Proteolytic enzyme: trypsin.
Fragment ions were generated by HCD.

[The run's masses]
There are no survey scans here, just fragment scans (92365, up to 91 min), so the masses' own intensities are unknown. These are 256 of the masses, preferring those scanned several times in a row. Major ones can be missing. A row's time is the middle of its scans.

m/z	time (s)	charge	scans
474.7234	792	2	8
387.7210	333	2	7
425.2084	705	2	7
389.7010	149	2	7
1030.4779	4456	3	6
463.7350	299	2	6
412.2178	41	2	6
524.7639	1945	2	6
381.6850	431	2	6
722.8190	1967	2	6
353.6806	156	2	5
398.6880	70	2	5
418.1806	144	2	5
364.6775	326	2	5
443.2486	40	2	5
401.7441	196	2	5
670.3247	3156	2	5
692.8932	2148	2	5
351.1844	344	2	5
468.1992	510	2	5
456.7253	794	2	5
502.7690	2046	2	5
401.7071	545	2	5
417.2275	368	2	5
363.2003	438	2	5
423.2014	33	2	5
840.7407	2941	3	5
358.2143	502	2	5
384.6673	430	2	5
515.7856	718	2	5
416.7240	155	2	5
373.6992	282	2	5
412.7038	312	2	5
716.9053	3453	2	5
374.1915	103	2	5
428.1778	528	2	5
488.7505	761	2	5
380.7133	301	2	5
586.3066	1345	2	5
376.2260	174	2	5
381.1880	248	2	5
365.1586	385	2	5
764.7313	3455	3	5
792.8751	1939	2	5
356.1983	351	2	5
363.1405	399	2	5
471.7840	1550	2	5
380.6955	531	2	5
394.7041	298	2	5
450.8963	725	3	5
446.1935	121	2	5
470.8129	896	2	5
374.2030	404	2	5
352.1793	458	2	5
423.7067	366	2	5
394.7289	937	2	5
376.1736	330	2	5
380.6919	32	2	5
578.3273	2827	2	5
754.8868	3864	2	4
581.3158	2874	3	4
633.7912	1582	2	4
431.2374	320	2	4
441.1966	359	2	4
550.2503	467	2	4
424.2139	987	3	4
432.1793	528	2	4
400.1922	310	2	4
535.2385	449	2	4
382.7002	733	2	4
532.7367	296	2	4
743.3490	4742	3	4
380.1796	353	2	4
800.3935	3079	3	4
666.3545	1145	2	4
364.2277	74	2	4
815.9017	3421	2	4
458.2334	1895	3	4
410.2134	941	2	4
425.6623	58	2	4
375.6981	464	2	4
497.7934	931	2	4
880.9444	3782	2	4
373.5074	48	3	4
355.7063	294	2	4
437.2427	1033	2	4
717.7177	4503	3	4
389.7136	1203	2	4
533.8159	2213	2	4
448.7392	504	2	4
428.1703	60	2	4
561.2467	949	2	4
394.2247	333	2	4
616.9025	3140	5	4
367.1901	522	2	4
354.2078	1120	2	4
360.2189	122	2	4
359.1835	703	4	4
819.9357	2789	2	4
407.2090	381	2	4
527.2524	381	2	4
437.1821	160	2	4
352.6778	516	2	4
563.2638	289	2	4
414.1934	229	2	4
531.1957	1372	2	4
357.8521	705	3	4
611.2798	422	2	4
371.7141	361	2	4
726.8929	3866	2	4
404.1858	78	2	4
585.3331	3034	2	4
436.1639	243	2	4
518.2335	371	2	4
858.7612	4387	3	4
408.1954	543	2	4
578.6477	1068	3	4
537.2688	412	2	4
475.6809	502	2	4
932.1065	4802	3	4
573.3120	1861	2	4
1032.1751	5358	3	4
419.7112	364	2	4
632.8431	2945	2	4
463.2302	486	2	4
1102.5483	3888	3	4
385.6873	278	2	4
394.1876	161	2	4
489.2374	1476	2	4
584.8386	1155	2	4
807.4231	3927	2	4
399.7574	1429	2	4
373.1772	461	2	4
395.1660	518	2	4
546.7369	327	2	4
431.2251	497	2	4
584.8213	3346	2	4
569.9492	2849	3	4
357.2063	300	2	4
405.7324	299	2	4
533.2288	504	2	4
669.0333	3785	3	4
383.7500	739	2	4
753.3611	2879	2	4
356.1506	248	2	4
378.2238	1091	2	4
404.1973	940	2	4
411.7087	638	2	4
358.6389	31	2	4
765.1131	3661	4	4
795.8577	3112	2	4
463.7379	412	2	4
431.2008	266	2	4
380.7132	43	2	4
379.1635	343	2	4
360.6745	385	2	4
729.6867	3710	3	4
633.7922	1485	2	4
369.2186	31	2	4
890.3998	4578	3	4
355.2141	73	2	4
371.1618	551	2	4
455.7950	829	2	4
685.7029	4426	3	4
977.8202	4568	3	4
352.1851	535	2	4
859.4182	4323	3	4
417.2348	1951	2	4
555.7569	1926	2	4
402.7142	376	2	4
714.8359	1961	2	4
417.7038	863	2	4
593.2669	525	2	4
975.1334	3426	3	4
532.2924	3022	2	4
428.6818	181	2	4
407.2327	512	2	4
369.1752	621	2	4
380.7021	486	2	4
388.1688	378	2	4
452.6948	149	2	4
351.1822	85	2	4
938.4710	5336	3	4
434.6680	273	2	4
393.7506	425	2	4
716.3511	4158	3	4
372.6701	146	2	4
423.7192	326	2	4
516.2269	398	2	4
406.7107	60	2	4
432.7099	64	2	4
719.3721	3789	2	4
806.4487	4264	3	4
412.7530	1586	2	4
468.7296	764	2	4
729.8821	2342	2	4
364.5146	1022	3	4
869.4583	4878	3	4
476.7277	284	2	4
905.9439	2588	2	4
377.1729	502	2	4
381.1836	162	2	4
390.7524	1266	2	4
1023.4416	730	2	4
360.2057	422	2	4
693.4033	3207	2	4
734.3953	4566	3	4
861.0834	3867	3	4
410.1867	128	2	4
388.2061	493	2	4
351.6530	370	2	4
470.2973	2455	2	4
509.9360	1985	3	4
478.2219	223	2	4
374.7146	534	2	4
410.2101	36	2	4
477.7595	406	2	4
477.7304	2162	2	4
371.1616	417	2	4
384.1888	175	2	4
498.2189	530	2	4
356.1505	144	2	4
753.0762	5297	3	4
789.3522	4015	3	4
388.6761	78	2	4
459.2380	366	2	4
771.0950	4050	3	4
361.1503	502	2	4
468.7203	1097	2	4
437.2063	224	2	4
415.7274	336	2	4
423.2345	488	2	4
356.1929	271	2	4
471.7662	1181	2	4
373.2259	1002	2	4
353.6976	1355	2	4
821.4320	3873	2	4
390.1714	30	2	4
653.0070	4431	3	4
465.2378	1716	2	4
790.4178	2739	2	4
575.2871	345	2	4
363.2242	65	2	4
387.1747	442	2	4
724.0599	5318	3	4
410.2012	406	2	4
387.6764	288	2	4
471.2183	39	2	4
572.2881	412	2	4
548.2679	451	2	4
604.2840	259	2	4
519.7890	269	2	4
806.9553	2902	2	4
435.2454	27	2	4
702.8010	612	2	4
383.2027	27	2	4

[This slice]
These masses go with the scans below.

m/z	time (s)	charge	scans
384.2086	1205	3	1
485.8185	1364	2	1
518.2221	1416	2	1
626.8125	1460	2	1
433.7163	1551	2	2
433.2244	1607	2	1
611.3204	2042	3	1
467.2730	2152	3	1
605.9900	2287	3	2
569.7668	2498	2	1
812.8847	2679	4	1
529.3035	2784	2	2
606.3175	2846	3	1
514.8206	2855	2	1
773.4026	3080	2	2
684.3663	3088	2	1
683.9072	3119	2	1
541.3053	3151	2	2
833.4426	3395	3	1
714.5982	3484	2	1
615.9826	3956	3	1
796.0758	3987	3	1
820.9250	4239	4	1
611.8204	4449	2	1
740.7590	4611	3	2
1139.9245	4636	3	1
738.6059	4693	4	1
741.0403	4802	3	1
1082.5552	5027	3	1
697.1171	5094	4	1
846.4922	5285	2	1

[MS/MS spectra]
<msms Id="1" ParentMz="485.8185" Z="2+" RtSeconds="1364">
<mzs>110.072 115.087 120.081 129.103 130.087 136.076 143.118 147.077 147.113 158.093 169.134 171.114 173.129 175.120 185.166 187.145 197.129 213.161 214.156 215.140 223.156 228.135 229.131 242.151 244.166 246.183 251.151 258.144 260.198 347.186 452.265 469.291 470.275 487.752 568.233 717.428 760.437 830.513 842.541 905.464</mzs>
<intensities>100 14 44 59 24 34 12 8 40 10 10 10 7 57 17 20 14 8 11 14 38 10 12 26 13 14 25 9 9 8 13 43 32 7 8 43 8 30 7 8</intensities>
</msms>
Annotation: no ion series assigned
Peptide: no reliable match

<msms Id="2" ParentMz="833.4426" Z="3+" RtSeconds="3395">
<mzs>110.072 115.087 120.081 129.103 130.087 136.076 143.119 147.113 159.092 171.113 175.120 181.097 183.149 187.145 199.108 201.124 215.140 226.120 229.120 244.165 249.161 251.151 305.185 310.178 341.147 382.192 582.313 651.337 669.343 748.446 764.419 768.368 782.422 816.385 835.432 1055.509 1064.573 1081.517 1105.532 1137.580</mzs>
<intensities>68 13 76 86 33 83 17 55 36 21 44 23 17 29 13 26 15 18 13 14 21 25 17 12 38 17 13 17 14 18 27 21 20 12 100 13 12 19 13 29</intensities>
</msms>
Annotation: 147.113 = y1 +K | 310.178 = y2 +Y | 1137.580 = y10 | 669.343 = y12^2+ +TV | 251.151 = b2 +LH | 748.446 = b7 | 1064.573 = b10 +TTN | 129.103 = y1-H2O | 130.087 = y1-NH3 | 382.192 = y6-NH3^2+ | 110.072 = imm(H) | 136.076 = imm(Y)
Peptide: LHLGEVVTTNPTVGSNVEELVYK
Posterior probability: 0.90

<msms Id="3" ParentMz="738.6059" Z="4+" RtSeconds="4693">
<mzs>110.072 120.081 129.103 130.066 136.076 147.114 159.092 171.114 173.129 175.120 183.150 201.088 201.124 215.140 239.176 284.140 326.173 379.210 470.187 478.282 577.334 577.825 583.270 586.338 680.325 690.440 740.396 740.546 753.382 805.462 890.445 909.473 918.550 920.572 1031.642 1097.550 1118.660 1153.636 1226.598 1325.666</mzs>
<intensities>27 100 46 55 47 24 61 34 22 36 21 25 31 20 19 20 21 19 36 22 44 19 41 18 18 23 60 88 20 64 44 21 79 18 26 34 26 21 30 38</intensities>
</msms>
Annotation: 147.114 = y1 +K | 753.382 = y6 | 909.473 = y8 +GV | 1097.550 = y10 +ST | 1226.598 = y11 +E | 1325.666 = y12 +V | 470.187 = b4 | 583.270 = b5 +I | 680.325 = b6 +P | 129.103 = y1-H2O | 120.081 = imm(F) | 159.092 = imm(W)
Peptide: NPEEIPWAEAGADFVVESTGVFTDKDK
Posterior probability: 0.90

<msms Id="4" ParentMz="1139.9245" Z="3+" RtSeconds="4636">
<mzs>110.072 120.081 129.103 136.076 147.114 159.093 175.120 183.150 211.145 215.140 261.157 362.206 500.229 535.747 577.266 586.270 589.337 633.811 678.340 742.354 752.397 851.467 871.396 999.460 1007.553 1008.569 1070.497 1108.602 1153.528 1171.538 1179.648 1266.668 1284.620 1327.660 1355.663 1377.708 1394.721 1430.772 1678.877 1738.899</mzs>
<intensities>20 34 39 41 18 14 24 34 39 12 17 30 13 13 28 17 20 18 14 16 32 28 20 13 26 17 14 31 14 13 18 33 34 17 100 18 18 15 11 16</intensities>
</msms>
Annotation: 147.114 = y1 +K | 261.157 = y3 +GG | 362.206 = y4 +T | 589.337 = y6 +NI | 752.397 = y7 +Y | 851.467 = y8 +V | 1007.553 = y10 +GV | 1108.602 = y11 +T | 1179.648 = y12 +A | 1266.668 = y13 +S | 1394.721 = y14 +Q | 1738.899 = y18 | 742.354 = b7 | 871.396 = b8 +E | 999.460 = b9 +Q | 500.229 = b9^2+ | 1070.497 = b10 +A | 535.747 = b10^2+ | 1171.538 = b11 +T | 586.270 = b11^2+ | 1284.620 = b12 +L | 1355.663 = b13 +A | 678.340 = b13^2+ | 1678.877 = b16 +PLI | 129.103 = y1-H2O | 1377.708 = y14-NH3 | 1153.528 = b11-H2O | 577.266 = b11-H2O^2+ | 633.811 = b12-H2O^2+ | 1327.660 = a13 | 183.150 = PL-CO internal | 211.145 = PL internal | 215.140 = TL internal | 136.076 = imm(Y)
Peptide: NRAEEAAEQATLAPLIGSSIQSATGVVYNITGGK with an M+1 precursor
Posterior probability: 0.90

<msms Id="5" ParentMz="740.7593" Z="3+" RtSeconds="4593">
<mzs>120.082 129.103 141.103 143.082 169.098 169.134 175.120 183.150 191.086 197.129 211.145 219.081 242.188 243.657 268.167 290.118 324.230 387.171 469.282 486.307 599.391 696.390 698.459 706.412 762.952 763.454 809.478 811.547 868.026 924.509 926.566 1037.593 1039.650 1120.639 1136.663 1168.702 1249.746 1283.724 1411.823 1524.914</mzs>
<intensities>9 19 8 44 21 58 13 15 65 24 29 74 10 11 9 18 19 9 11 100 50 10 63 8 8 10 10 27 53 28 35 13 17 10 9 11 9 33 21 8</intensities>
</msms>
Annotation: 175.120 = y1 +R | 486.307 = y4 +PTI | 243.657 = y4^2+ | 599.391 = y5 +I | 698.459 = y6 +V | 811.547 = y7 +I | 926.566 = y8 +D | 1039.650 = y9 +L | 1168.702 = y10 +E | 1283.724 = y11 +D | 1411.823 = y12 +K | 706.412 = y12^2+ | 1524.914 = y13 +L | 762.952 = y13^2+ | 868.026 = y15^2+ +PL | 696.390 = b7 | 809.478 = b8 +L | 469.282 = b9^2+ +K | 169.098 = b2-H2O | 183.150 = PL-CO internal | 211.145 = PL internal | 242.188 = LK internal | 324.230 = PLL internal | 763.454 = y13^2+ isotope
Peptide: SVTPTPLLKDELDIVIPTIR
Posterior probability: 0.90

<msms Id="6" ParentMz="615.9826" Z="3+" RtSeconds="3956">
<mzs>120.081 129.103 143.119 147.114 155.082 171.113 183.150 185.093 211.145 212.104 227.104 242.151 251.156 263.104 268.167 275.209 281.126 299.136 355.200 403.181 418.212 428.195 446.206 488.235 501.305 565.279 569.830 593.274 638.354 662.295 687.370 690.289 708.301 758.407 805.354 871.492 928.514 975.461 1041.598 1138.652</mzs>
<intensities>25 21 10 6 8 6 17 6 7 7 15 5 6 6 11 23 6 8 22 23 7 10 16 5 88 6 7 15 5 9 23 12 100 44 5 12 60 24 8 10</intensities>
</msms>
Annotation: 147.114 = y1 +K | 275.209 = y2 +K | 501.305 = y4 +PE | 251.156 = y4^2+ | 687.370 = y6 +AD | 758.407 = y7 +A | 871.492 = y8 +L | 928.514 = y9 +G | 1041.598 = y10 +L | 1138.652 = y11 +P | 569.830 = y11^2+ | 155.082 = b2 +PG | 212.104 = b3 +G | 299.136 = b4 +S | 446.206 = b5 +F | 593.274 = b6 +F | 708.301 = b7 +D | 805.354 = b8 +P | 975.461 = b10 +LG | 129.103 = y1-H2O | 242.151 = y4-H2O^2+ | 281.126 = b4-H2O | 428.195 = b5-H2O | 690.289 = b7-H2O | 418.212 = a5 | 565.279 = a6 | 143.119 = LG-CO internal | 171.113 = LG internal | 183.150 = PL-CO internal | 211.145 = PL internal | 227.104 = PE internal | 263.104 = FD internal | 268.167 = PLG internal | 355.200 = PEK internal | 120.081 = imm(F)
Peptide: PGGSFFDPLGLAADPEKK
Posterior probability: 0.99

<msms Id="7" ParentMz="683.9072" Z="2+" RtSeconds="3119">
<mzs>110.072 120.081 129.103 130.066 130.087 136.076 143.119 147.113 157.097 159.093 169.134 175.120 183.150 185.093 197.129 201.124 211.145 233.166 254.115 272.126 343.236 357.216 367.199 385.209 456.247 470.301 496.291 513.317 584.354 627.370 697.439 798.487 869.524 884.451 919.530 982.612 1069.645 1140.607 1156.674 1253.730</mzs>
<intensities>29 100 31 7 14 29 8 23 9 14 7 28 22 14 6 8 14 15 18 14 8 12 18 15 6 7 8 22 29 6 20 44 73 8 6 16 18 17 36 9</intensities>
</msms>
Annotation: 175.120 = y1 +R | 513.317 = y4 +PQL | 584.354 = y5 +A | 697.439 = y6 +L | 798.487 = y7 +T | 869.524 = y8 +A | 982.612 = y9 +I | 1069.645 = y10 +S | 1156.674 = y11 +S | 1253.730 = y12 +P | 627.370 = y12^2+ | 211.145 = b2 +IP | 385.209 = b4 +SS | 496.291 = y4-NH3 | 367.199 = b4-H2O | 183.150 = a2 | 357.216 = a4 | 157.097 = PS-CO internal | 185.093 = PS internal | 201.124 = SI internal | 254.115 = PSS-H2O internal | 272.126 = PSS internal | 456.247 = PSSIA internal
Peptide: IPSSIATLAPQLR
Posterior probability: 0.99

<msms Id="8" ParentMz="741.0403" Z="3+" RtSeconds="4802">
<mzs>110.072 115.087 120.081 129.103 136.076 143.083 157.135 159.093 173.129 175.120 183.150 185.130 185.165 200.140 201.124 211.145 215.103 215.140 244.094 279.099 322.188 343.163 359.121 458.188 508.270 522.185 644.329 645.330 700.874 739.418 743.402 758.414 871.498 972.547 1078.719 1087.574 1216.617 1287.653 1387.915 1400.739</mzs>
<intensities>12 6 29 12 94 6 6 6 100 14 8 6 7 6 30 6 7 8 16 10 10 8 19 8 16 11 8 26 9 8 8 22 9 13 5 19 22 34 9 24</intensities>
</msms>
Annotation: 175.120 = y1 +R | 322.188 = y2 +F | 508.270 = y3 +W | 645.330 = y4 +H | 758.414 = y5 +L | 871.498 = y6 +I | 972.547 = y7 +T | 1087.574 = y8 +D | 1216.617 = y9 +E | 1287.653 = y10 +A | 644.329 = y10^2+ | 1400.739 = y11 +L | 700.874 = y11^2+ | 201.124 = b2 +SL | 173.129 = a2 | 157.135 = LA-CO internal | 185.130 = LA internal | 215.103 = DV internal | 215.140 = TI internal | 244.094 = DQ internal | 279.099 = YD internal | 343.163 = QDV internal | 359.121 = DQD internal | 458.188 = DQDV internal | 522.185 = YDQD internal | 110.072 = imm(H) | 120.081 = imm(F) | 136.076 = imm(Y) | 159.093 = imm(W)
Peptide: SLYDQDVLAEDTILHWFR
Posterior probability: 0.90

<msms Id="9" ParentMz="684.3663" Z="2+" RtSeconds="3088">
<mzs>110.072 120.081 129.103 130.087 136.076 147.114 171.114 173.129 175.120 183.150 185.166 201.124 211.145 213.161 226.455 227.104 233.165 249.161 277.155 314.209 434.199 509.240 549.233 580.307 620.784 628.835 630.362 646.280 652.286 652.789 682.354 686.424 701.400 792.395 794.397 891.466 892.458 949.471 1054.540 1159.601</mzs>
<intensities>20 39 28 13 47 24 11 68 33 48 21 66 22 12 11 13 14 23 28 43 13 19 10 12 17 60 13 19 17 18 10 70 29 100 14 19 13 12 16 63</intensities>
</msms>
Annotation: 147.114 = y1 +K | 509.240 = y5 | 792.395 = y8 +PSV | 891.466 = y9 +V | 201.124 = b2 +SI | 314.209 = b3 +L | 129.103 = y1-H2O | 130.087 = y1-NH3 | 173.129 = a2 | 136.076 = imm(Y)
Peptide: SILYVPSVSSMGK
Posterior probability: 0.99

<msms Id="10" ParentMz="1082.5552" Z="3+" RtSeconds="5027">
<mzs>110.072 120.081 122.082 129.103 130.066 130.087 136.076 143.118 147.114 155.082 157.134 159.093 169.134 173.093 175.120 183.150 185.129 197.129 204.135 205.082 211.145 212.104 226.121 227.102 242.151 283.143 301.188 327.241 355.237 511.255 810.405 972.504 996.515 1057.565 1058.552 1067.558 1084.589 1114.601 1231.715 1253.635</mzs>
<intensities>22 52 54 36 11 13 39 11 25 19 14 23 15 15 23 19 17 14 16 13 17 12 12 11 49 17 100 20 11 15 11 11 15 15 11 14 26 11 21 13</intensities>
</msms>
Annotation: no ion series assigned
Peptide: no peptide assigned

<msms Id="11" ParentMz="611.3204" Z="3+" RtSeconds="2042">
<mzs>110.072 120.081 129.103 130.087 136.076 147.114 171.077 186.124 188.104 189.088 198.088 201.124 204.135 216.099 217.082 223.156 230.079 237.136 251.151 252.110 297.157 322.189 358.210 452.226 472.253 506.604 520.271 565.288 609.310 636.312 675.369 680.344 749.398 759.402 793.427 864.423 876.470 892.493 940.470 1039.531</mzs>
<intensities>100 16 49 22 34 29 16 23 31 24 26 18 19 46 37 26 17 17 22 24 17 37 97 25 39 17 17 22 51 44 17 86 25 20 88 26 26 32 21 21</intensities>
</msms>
Annotation: 147.114 = y1 +K | 204.135 = y2 +G | 358.210 = y4 +PG | 472.253 = y5 +N | 609.310 = y6 +H | 940.470 = y9 +M(ox)LA | 759.402 = y14^2+ | 506.604 = y14^3+ | 216.099 = b2 +NT | 452.226 = b4 +VH | 680.344 = b6 +ID | 892.493 = b8 +VI | 1039.531 = b9 +M(ox) | 520.271 = b9^2+ | 129.103 = y1-H2O | 130.087 = y1-NH3 | 186.124 = y2-H2O | 876.470 = y9-CH4SO | 198.088 = b2-H2O | 297.157 = b3-H2O | 188.104 = a2 | 201.124 = TV internal | 223.156 = HI-CO internal | 237.136 = VH internal | 251.151 = HI internal | 252.110 = HN internal | 322.189 = LAH internal | 110.072 = imm(H)
Peptide: NTVHIDVIM(ox)LAHNPGGK
Posterior probability: 0.99

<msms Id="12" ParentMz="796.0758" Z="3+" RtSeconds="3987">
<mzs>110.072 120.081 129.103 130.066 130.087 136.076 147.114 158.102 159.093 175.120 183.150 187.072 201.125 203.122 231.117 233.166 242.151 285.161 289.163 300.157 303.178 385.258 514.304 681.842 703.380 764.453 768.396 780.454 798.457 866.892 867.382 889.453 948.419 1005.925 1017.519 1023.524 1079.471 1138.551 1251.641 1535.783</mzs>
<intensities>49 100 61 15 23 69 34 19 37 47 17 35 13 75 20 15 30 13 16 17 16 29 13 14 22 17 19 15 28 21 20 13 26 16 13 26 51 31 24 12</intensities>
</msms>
Annotation: 175.120 = y1 +R | 385.258 = y3 +PL | 514.304 = y4 +E | 1023.524 = y9 | 1138.551 = y10 +D | 1251.641 = y11 +L | 1535.783 = y14 +GVQ | 768.396 = y14^2+ | 187.072 = b2 +GE | 300.157 = b3 +L | 681.842 = y12-NH3^2+ | 242.151 = LQ internal | 110.072 = imm(H) | 120.081 = imm(F) | 136.076 = imm(Y)
Peptide: GELQYFIGVQLDGSDHLEPLR
Posterior probability: 0.99

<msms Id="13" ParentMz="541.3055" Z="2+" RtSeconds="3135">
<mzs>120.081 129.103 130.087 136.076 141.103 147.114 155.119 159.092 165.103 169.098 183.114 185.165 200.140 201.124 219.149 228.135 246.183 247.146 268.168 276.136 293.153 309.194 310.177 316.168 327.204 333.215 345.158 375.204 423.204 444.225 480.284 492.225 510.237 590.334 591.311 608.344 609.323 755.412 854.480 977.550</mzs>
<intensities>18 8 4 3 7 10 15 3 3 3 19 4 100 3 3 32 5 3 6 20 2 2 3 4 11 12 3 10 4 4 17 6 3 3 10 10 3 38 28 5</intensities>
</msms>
Annotation: 147.114 = y1 +K | 246.183 = y2 +V | 333.215 = y3 +S | 480.284 = y4 +F | 608.344 = y5 +Q | 755.412 = y6 +F | 854.480 = y7 +V | 228.135 = b2 +NL | 327.204 = b3 +V | 129.103 = y1-H2O | 130.087 = y1-NH3 | 590.334 = y5-H2O | 591.311 = y5-NH3 | 309.194 = b3-H2O | 310.177 = b3-NH3 | 200.140 = a2 | 219.149 = VF-CO internal | 247.146 = VF internal | 276.136 = FQ internal | 375.204 = VFQ internal | 423.204 = FQF internal | 510.237 = FQFS internal | 120.081 = imm(F)
Peptide: NLVFQFSVK
Posterior probability: 0.99

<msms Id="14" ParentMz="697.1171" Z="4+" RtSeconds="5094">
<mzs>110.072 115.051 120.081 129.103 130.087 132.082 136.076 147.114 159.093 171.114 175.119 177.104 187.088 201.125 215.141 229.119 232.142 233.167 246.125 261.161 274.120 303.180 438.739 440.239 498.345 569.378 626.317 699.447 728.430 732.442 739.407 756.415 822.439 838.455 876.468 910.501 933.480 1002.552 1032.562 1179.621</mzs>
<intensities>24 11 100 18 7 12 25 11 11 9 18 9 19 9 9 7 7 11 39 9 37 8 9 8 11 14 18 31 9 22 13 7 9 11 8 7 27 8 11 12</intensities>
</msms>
Annotation: 175.119 = y1 +R | 232.142 = y2 +G | 303.180 = y3 +A | 440.239 = y4 +H | 626.317 = y5 +W | 739.407 = y6 +L | 876.468 = y7 +H | 438.739 = y7^2+ | 933.480 = y8 +G | 1032.562 = y9 +V | 1179.621 = y10 +F | 822.439 = y14^2+ | 274.120 = b2 +SW | 246.125 = a2 | 171.114 = LG internal | 233.167 = FL-CO internal | 261.161 = FL internal | 110.072 = imm(H) | 120.081 = imm(F) | 159.093 = imm(W)
Peptide: SWLATSHFVLGFFLFVGHLWHAGR
Posterior probability: 0.99

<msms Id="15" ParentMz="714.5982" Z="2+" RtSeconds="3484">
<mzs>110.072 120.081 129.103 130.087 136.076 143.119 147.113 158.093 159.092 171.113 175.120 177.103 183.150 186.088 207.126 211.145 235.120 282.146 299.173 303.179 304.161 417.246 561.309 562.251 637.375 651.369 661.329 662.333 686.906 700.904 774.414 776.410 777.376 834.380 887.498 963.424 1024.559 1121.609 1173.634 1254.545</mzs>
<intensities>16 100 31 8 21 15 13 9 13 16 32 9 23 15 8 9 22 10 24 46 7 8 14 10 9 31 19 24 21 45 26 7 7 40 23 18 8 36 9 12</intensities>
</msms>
Annotation: no ion series assigned
Peptide: no peptide assigned

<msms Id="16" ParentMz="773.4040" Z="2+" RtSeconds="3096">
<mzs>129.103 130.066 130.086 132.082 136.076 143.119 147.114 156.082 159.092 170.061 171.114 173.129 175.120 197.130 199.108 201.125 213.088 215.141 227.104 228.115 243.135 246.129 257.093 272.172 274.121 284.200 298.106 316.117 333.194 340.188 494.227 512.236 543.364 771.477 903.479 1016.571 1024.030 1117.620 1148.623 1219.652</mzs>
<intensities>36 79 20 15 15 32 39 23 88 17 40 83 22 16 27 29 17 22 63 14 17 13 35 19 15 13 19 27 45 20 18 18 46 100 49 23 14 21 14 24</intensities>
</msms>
Annotation: 147.114 = y1 +K | 903.479 = y8 | 1016.571 = y9 +I | 1117.620 = y10 +T | 316.117 = b3 +EGE | 129.103 = y1-H2O | 130.086 = y1-NH3 | 298.106 = b3-H2O | 512.236 = b5-H2O
Peptide: EGELTIGTIDEIQK
Posterior probability: 0.90

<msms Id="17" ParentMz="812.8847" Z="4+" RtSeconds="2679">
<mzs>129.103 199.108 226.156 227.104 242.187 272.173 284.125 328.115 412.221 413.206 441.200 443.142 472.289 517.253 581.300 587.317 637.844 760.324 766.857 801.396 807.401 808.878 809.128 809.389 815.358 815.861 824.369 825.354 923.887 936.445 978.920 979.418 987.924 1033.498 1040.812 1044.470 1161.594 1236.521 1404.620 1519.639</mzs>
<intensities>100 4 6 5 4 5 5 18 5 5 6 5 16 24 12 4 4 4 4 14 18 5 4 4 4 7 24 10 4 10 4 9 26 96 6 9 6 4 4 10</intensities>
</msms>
Annotation: 272.173 = y2 +PR | 472.289 = y4 +SI | 587.317 = y5 +D | 807.401 = y7 +GY | 936.445 = y8 +E | 1033.498 = y9 +P | 517.253 = y9^2+ | 1161.594 = y10 +K | 581.300 = y10^2+ | 637.844 = y11^2+ +I | 801.396 = y14^2+ +PDD | 1040.812 = y26^3+ | 226.156 = b2 +KP | 412.221 = b4 +AD | 766.857 = b12^2+ | 824.369 = b13^2+ +D | 987.924 = b16^2+ +PDD | 1044.470 = b17^2+ +I | 815.358 = b13-H2O^2+ | 815.861 = b13-NH3^2+ | 978.920 = b16-H2O^2+ | 979.418 = b16-NH3^2+ | 199.108 = PE-CO internal | 227.104 = PE internal | 242.187 = IK internal | 284.125 = PAD internal | 328.115 = DPD internal | 413.206 = DSIP internal | 441.200 = PDDI internal | 443.142 = DPDD internal
Peptide: KPADWEDREYIEDPDDIKPEGYDSIPR
Posterior probability: 0.99

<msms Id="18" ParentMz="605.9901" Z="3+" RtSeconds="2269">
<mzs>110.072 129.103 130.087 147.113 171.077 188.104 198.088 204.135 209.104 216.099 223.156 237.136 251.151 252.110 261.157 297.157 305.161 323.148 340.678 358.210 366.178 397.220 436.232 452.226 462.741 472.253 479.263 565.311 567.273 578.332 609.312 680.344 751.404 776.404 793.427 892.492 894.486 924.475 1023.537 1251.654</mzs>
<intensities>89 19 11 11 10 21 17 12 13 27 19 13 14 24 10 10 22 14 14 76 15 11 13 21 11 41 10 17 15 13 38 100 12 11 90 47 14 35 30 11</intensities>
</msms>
Relative to scan 11, the neutral mass is about 15.99 Da lighter. Shared peaks include that scan's b4, b6, b8, y1, y2, y4, y5 and y6. Moved by the same mass, divided by the ion's charge: that scan's b9 to 1023.537, y9 to 924.475, y14^2+ to 751.404.
Annotation: 147.113 = y1 +K | 204.135 = y2 +G | 261.157 = y3 +G | 358.210 = y4 +P | 472.253 = y5 +N | 609.312 = y6 +H | 305.161 = y6^2+ | 793.427 = y8 +LA | 397.220 = y8^2+ | 924.475 = y9 +M | 462.741 = y9^2+ | 1251.654 = y12 +DVI | 751.404 = y14^2+ +HI | 216.099 = b2 +NT | 452.226 = b4 +VH | 565.311 = b5 +I | 680.344 = b6 +D | 892.492 = b8 +VI | 1023.537 = b9 +M | 129.103 = y1-H2O | 130.087 = y1-NH3 | 776.404 = y8-NH3 | 198.088 = b2-H2O | 297.157 = b3-H2O | 188.104 = a2 | 209.104 = AH internal | 223.156 = HI-CO internal | 237.136 = VH internal | 251.151 = HI internal | 252.110 = HN internal | 323.148 = AHN internal | 366.178 = HID internal | 436.232 = LAHN internal | 110.072 = imm(H)
Peptide: NTVHIDVIMLAHNPGGK
Posterior probability: 0.99

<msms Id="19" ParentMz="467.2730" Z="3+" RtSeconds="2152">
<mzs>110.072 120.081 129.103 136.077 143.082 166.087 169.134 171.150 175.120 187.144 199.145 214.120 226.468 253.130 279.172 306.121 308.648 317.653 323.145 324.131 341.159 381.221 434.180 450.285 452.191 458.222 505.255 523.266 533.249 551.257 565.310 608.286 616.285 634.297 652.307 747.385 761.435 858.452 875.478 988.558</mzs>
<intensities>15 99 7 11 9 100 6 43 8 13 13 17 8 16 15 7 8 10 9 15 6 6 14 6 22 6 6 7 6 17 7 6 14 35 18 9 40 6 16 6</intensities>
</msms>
Annotation: 175.120 = y1 +R | 450.285 = y3 +FK | 565.310 = y4 +D | 761.435 = y6 +PV | 381.221 = y6^2+ | 875.478 = y7 +N | 988.558 = y8 +L | 199.145 = b2 +VV | 858.452 = y7-NH3 | 171.150 = a2 | 214.120 = AAA internal | 120.081 = imm(F)
Peptide: VVAAALNPVDFKR
Posterior probability: 0.99

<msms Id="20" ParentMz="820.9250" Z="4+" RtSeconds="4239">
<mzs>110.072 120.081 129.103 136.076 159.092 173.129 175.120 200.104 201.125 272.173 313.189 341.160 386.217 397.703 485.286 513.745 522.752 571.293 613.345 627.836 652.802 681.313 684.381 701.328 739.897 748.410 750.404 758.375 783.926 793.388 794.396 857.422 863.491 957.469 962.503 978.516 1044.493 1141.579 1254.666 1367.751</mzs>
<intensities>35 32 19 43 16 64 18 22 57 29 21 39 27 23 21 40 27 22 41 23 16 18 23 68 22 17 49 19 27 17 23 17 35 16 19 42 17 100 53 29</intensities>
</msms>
Annotation: 175.120 = y1 +R | 272.173 = y2 +P | 386.217 = y3 +N | 485.286 = y4 +V | 613.345 = y5 +Q | 750.404 = y6 +H | 863.491 = y7 +L | 978.516 = y8 +D | 1141.579 = y9 +Y | 571.293 = y9^2+ | 1254.666 = y10 +I | 627.836 = y10^2+ | 1367.751 = y11 +L | 684.381 = y11^2+ | 748.410 = y12^2+ +Q | 783.926 = y13^2+ +A | 962.503 = y16^2+ +EDL | 201.125 = b2 +IS | 957.469 = b17^2+ | 739.897 = y12-NH3^2+ | 173.129 = a2 | 200.104 = AQ internal | 313.189 = LAQ internal | 681.313 = PPPHHD internal | 110.072 = imm(H) | 136.076 = imm(Y)
Peptide: ISPPPHHDIYSIEDLAQLIYDLHQVNPR
Posterior probability: 0.95

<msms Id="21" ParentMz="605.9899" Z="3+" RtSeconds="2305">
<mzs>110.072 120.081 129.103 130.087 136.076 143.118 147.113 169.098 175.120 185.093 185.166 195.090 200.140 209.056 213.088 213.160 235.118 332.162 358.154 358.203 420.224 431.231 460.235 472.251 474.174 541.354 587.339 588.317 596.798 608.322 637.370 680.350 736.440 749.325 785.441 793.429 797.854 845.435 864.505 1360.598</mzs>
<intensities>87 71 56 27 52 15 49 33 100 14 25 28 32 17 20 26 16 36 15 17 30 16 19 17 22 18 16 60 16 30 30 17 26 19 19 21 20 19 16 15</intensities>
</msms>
Same precursor as scan 18. Recurring here: scan 18's b6, y1, y4, y5 and y8.
Annotation: 147.113 = y1 +K | 358.203 = y4 +PGG | 472.251 = y5 +N | 793.429 = y8 +LAH | 680.350 = b6 | 129.103 = y1-H2O | 130.087 = y1-NH3 | 332.162 = b6-NH3^2+ | 110.072 = imm(H)
Peptide: NTVHIDVIMLAHNPGGK
Posterior probability: 0.90

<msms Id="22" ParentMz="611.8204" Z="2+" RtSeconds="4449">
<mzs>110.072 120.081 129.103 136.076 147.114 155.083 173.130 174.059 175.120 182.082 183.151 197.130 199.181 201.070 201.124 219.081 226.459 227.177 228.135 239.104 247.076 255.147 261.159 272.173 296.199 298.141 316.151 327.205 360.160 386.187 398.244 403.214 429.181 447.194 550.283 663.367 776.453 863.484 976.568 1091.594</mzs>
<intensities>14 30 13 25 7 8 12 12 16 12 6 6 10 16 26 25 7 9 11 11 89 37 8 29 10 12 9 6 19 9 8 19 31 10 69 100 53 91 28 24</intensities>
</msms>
Annotation: 175.120 = y1 +R | 272.173 = y2 +P | 403.214 = y3 +M | 550.283 = y4 +F | 663.367 = y5 +I | 776.453 = y6 +I | 863.484 = y7 +S | 976.568 = y8 +L | 1091.594 = y9 +D | 247.076 = b2 +MD | 360.160 = b3 +L | 447.194 = b4 +S | 255.147 = y2-NH3 | 386.187 = y3-NH3 | 429.181 = b4-H2O | 219.081 = a2 | 173.130 = LS-CO internal | 199.181 = II-CO internal | 201.124 = LS internal | 227.177 = II internal | 261.159 = IF internal | 298.141 = DLS-H2O internal | 316.151 = DLS internal | 120.081 = imm(F)
Peptide: MDLSIIFMPR
Posterior probability: 0.99

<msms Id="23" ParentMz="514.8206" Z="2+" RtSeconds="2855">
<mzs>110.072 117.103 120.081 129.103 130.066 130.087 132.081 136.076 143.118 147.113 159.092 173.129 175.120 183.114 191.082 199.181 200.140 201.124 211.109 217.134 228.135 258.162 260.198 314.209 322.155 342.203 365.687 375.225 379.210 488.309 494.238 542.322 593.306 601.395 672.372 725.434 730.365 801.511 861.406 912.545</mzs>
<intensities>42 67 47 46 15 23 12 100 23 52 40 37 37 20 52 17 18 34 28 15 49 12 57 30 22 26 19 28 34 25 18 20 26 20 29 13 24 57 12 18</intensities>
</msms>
Annotation: 147.113 = y1 +K | 260.198 = y2 +I | 375.225 = y3 +D | 488.309 = y4 +I | 601.395 = y5 +L | 801.511 = y7 +SL | 228.135 = b2 +VQ | 129.103 = y1-H2O | 130.087 = y1-NH3 | 912.545 = y8-NH3 | 211.109 = b2-NH3 | 200.140 = a2 | 314.209 = SLL internal | 342.203 = LID internal
Peptide: VQSLLIDIK
Posterior probability: 0.75
Runners-up: VQSLLLDIK (0.20)
The sequence fits with Ile and with Leu.
Looks chimeric with: YWVTEMHVDGFR, 3+, precursor 513.91. Ions: 175.120 = y1 | 379.210 = y3 | 494.238 = y4 | 593.306 = y5 | 730.365 = y6 | 861.406 = y7

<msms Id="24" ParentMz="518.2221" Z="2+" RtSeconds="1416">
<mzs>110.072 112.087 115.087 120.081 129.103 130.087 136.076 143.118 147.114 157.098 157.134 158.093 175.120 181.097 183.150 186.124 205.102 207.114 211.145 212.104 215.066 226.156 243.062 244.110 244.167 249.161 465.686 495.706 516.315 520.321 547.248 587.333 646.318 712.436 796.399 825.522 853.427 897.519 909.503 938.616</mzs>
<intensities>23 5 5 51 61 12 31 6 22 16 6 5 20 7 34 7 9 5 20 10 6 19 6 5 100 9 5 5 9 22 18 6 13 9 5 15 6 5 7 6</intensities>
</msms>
Annotation: no ion series assigned
Peptide: not identified

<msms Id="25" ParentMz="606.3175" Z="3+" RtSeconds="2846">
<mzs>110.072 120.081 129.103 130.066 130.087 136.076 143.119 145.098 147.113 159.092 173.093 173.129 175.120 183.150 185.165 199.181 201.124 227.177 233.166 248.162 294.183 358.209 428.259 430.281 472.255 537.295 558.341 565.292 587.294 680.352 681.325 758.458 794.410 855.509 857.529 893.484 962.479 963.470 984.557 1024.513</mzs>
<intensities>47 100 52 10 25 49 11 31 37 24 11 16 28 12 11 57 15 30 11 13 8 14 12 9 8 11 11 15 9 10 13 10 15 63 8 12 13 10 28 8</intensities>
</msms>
Against scan 18, the neutral mass is about 0.98 Da heavier. Shared peaks include that scan's y1, y4 and y5. Moved by the same mass: that scan's b6 to 681.325, b8 to 893.484, b9 to 1024.513.
Annotation: 147.113 = y1 +K | 358.209 = y4 +PGG | 472.255 = y5 +N | 680.352 = y7 +AH | 681.325 = b6 | 893.484 = b8 +VI | 1024.513 = b9 +M | 129.103 = y1-H2O | 130.087 = y1-NH3 | 110.072 = imm(H)
Peptide: N(deam)TVHIDVIMLAHNPGGK
Posterior probability: 0.85

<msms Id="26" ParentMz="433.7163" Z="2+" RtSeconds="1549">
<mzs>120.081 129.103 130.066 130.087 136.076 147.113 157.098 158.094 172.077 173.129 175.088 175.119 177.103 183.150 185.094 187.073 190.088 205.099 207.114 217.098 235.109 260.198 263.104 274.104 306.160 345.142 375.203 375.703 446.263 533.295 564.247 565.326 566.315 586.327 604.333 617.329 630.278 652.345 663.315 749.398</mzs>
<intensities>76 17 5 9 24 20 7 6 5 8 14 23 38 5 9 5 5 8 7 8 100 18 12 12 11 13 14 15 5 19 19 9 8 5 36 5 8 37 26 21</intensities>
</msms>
Annotation: 147.113 = y1 +K | 260.198 = y2 +I | 446.263 = y4 +GE | 533.295 = y5 +S | 604.333 = y6 +A | 263.104 = b2 +DF | 129.103 = y1-H2O | 130.087 = y1-NH3 | 586.327 = y6-H2O | 235.109 = a2 | 187.073 = GE internal | 274.104 = SGE internal | 345.142 = ASGE internal | 120.081 = imm(F)
Peptide: DFASGEIK
Posterior probability: 0.98

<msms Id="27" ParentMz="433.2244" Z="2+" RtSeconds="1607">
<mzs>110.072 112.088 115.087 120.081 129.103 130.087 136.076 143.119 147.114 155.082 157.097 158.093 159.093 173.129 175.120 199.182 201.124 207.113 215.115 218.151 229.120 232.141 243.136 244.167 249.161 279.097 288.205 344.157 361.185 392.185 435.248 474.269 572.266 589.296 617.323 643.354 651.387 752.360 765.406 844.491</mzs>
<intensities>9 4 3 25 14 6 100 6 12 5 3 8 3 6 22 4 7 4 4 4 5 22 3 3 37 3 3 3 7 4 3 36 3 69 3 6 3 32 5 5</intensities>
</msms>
Annotation: 175.120 = y1 +R | 232.141 = y2 +G | 361.185 = y3 +E | 474.269 = y4 +L | 589.296 = y5 +D | 752.360 = y6 +Y | 392.185 = b3 +LYD | 158.093 = y1-NH3 | 215.115 = y2-NH3 | 344.157 = y3-NH3 | 572.266 = y5-NH3 | 249.161 = a2 | 201.124 = DL-CO internal | 229.120 = DL internal | 243.136 = LE internal | 279.097 = YD internal | 112.088 = imm(R-NH3) | 136.076 = imm(Y)
Peptide: LYDLEGR
Posterior probability: 0.70
Runners-up: LYDIEGR (0.30)
The sequence fits with Ile and with Leu.

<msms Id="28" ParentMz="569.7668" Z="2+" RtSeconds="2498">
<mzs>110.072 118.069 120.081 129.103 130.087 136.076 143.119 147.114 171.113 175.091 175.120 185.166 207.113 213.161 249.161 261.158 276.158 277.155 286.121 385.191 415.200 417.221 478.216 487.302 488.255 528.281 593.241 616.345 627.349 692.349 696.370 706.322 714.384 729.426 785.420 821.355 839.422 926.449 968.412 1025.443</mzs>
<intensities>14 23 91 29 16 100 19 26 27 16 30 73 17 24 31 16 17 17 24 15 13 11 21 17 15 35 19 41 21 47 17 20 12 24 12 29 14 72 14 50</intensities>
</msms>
Annotation: 147.114 = y1 +K | 276.158 = y2 +E | 478.216 = y4 +SD | 593.241 = y5 +D | 706.322 = y6 +L | 821.355 = y7 +D | 968.412 = y8 +F | 1025.443 = y9 +G | 171.113 = b2 +IG | 129.103 = y1-H2O | 130.087 = y1-NH3 | 415.200 = b4-H2O | 528.281 = b5-H2O | 143.119 = a2 | 120.081 = imm(F)
Peptide: IGFDLDSDEK
Posterior probability: 0.99

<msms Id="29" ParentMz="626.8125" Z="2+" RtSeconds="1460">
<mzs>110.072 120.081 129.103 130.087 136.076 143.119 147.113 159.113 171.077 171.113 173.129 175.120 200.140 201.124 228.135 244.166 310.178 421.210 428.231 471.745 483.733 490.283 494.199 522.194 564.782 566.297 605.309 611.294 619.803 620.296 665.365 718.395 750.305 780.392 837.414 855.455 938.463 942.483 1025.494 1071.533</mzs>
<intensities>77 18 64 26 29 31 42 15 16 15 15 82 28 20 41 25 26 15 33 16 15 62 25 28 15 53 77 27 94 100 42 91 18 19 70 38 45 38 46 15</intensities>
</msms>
Annotation: 147.113 = y1 +K | 310.178 = y2 +Y | 566.297 = y5 +GAQ | 665.365 = y6 +V | 780.392 = y7 +D | 837.414 = y8 +G | 938.463 = y9 +T | 1025.494 = y10 +S | 228.135 = b3 +GGL | 129.103 = y1-H2O | 130.087 = y1-NH3 | 421.210 = y3-NH3 | 200.140 = a3 | 136.076 = imm(Y)
Peptide: GGLSTGDVGAQYK
Posterior probability: 0.99

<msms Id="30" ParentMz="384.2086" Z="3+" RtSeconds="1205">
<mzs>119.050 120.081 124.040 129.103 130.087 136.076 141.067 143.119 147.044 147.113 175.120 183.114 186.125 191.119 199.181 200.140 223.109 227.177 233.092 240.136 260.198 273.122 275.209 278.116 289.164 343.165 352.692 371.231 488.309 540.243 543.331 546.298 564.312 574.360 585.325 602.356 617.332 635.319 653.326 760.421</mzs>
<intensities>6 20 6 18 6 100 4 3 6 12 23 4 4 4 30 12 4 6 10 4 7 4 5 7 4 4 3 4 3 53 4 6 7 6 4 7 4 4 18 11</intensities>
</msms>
Annotation: 147.113 = y1 +K | 275.209 = y2 +K | 574.360 = y5 +GLE | 760.421 = y7 +GE | 278.116 = b2 +YN | 129.103 = y1-H2O | 130.087 = y1-NH3 | 371.231 = LEK internal | 136.076 = imm(Y)
Peptide: YNLGEGLEKK
Posterior probability: 0.99

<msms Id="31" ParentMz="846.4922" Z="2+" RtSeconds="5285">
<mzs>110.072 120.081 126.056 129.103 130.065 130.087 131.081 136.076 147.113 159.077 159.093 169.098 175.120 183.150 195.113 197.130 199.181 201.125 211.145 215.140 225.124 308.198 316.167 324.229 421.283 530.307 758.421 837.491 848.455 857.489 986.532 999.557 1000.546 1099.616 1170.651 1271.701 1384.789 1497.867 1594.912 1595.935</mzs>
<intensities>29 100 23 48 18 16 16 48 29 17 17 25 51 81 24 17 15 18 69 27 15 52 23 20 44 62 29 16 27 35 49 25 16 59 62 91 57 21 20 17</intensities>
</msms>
Annotation: 175.120 = y1 +R | 530.307 = y4 +NQI | 758.421 = y6 +LD | 857.489 = y7 +V | 986.532 = y8 +E | 1099.616 = y9 +L | 1170.651 = y10 +A | 1271.701 = y11 +T | 1384.789 = y12 +L | 1497.867 = y13 +I | 1594.912 = y14 +P | 195.113 = b2 +PP | 308.198 = b3 +I | 421.283 = b4 +L | 837.491 = p-H2O^2+ | 183.150 = PI-CO internal | 197.130 = LT-H2O internal | 211.145 = PI internal | 215.140 = LT internal | 324.229 = PIL internal
Peptide: PPILTALEVLDNQIR
Posterior probability: 0.99

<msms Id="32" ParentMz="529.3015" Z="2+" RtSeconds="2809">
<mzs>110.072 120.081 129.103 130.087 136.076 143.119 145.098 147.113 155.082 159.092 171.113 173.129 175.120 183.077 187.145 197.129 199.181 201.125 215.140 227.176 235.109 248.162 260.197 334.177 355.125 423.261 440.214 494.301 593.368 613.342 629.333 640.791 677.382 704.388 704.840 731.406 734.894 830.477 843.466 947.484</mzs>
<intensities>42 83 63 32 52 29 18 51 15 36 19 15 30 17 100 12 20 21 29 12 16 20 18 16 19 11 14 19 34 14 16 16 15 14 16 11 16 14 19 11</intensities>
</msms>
Annotation: 147.113 = y1 +K | 248.162 = y2 +T | 629.333 = y5 +YAF | 843.466 = y7 +TI | 215.140 = b2 +TL | 129.103 = y1-H2O | 130.087 = y1-NH3 | 197.129 = b2-H2O | 187.145 = a2 | 235.109 = YA internal | 120.081 = imm(F) | 136.076 = imm(Y)
Peptide: TLTIYAFTK
Posterior probability: 0.98

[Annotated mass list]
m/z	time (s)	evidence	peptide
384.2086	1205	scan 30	YNLGEGLEKK
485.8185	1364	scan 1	unlabelled
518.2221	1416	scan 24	unlabelled
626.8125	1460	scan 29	GGLSTGDVGAQYK
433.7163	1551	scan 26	DFASGEIK
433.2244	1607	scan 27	LYDLEGR (I or L uncertain)
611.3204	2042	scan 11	NTVHIDVIM(ox)LAHNPGGK
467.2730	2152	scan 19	VVAAALNPVDFKR
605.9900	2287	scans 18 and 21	NTVHIDVIMLAHNPGGK
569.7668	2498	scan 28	IGFDLDSDEK
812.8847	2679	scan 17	KPADWEDREYIEDPDDIKPEGYDSIPR
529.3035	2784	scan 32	TLTIYAFTK
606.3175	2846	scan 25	N(deam)TVHIDVIMLAHNPGGK
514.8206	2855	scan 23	VQSLLIDIK (I or L uncertain)
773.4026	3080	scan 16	EGELTIGTIDEIQK
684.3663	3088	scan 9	SILYVPSVSSMGK
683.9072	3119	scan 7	IPSSIATLAPQLR
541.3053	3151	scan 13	NLVFQFSVK
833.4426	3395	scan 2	LHLGEVVTTNPTVGSNVEELVYK
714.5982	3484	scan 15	unlabelled
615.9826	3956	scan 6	PGGSFFDPLGLAADPEKK
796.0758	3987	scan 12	GELQYFIGVQLDGSDHLEPLR
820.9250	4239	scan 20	ISPPPHHDIYSIEDLAQLIYDLHQVNPR
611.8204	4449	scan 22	MDLSIIFMPR
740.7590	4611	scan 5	SVTPTPLLKDELDIVIPTIR
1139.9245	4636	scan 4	NRAEEAAEQATLAPLIGSSIQSATGVVYNITGGK with an M+1 precursor
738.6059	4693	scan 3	NPEEIPWAEAGADFVVESTGVFTDKDK
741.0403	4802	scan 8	SLYDQDVLAEDTILHWFR
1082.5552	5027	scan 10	unlabelled
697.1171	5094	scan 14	SWLATSHFVLGFFLFVGHLWHAGR
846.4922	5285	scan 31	PPILTALEVLDNQIR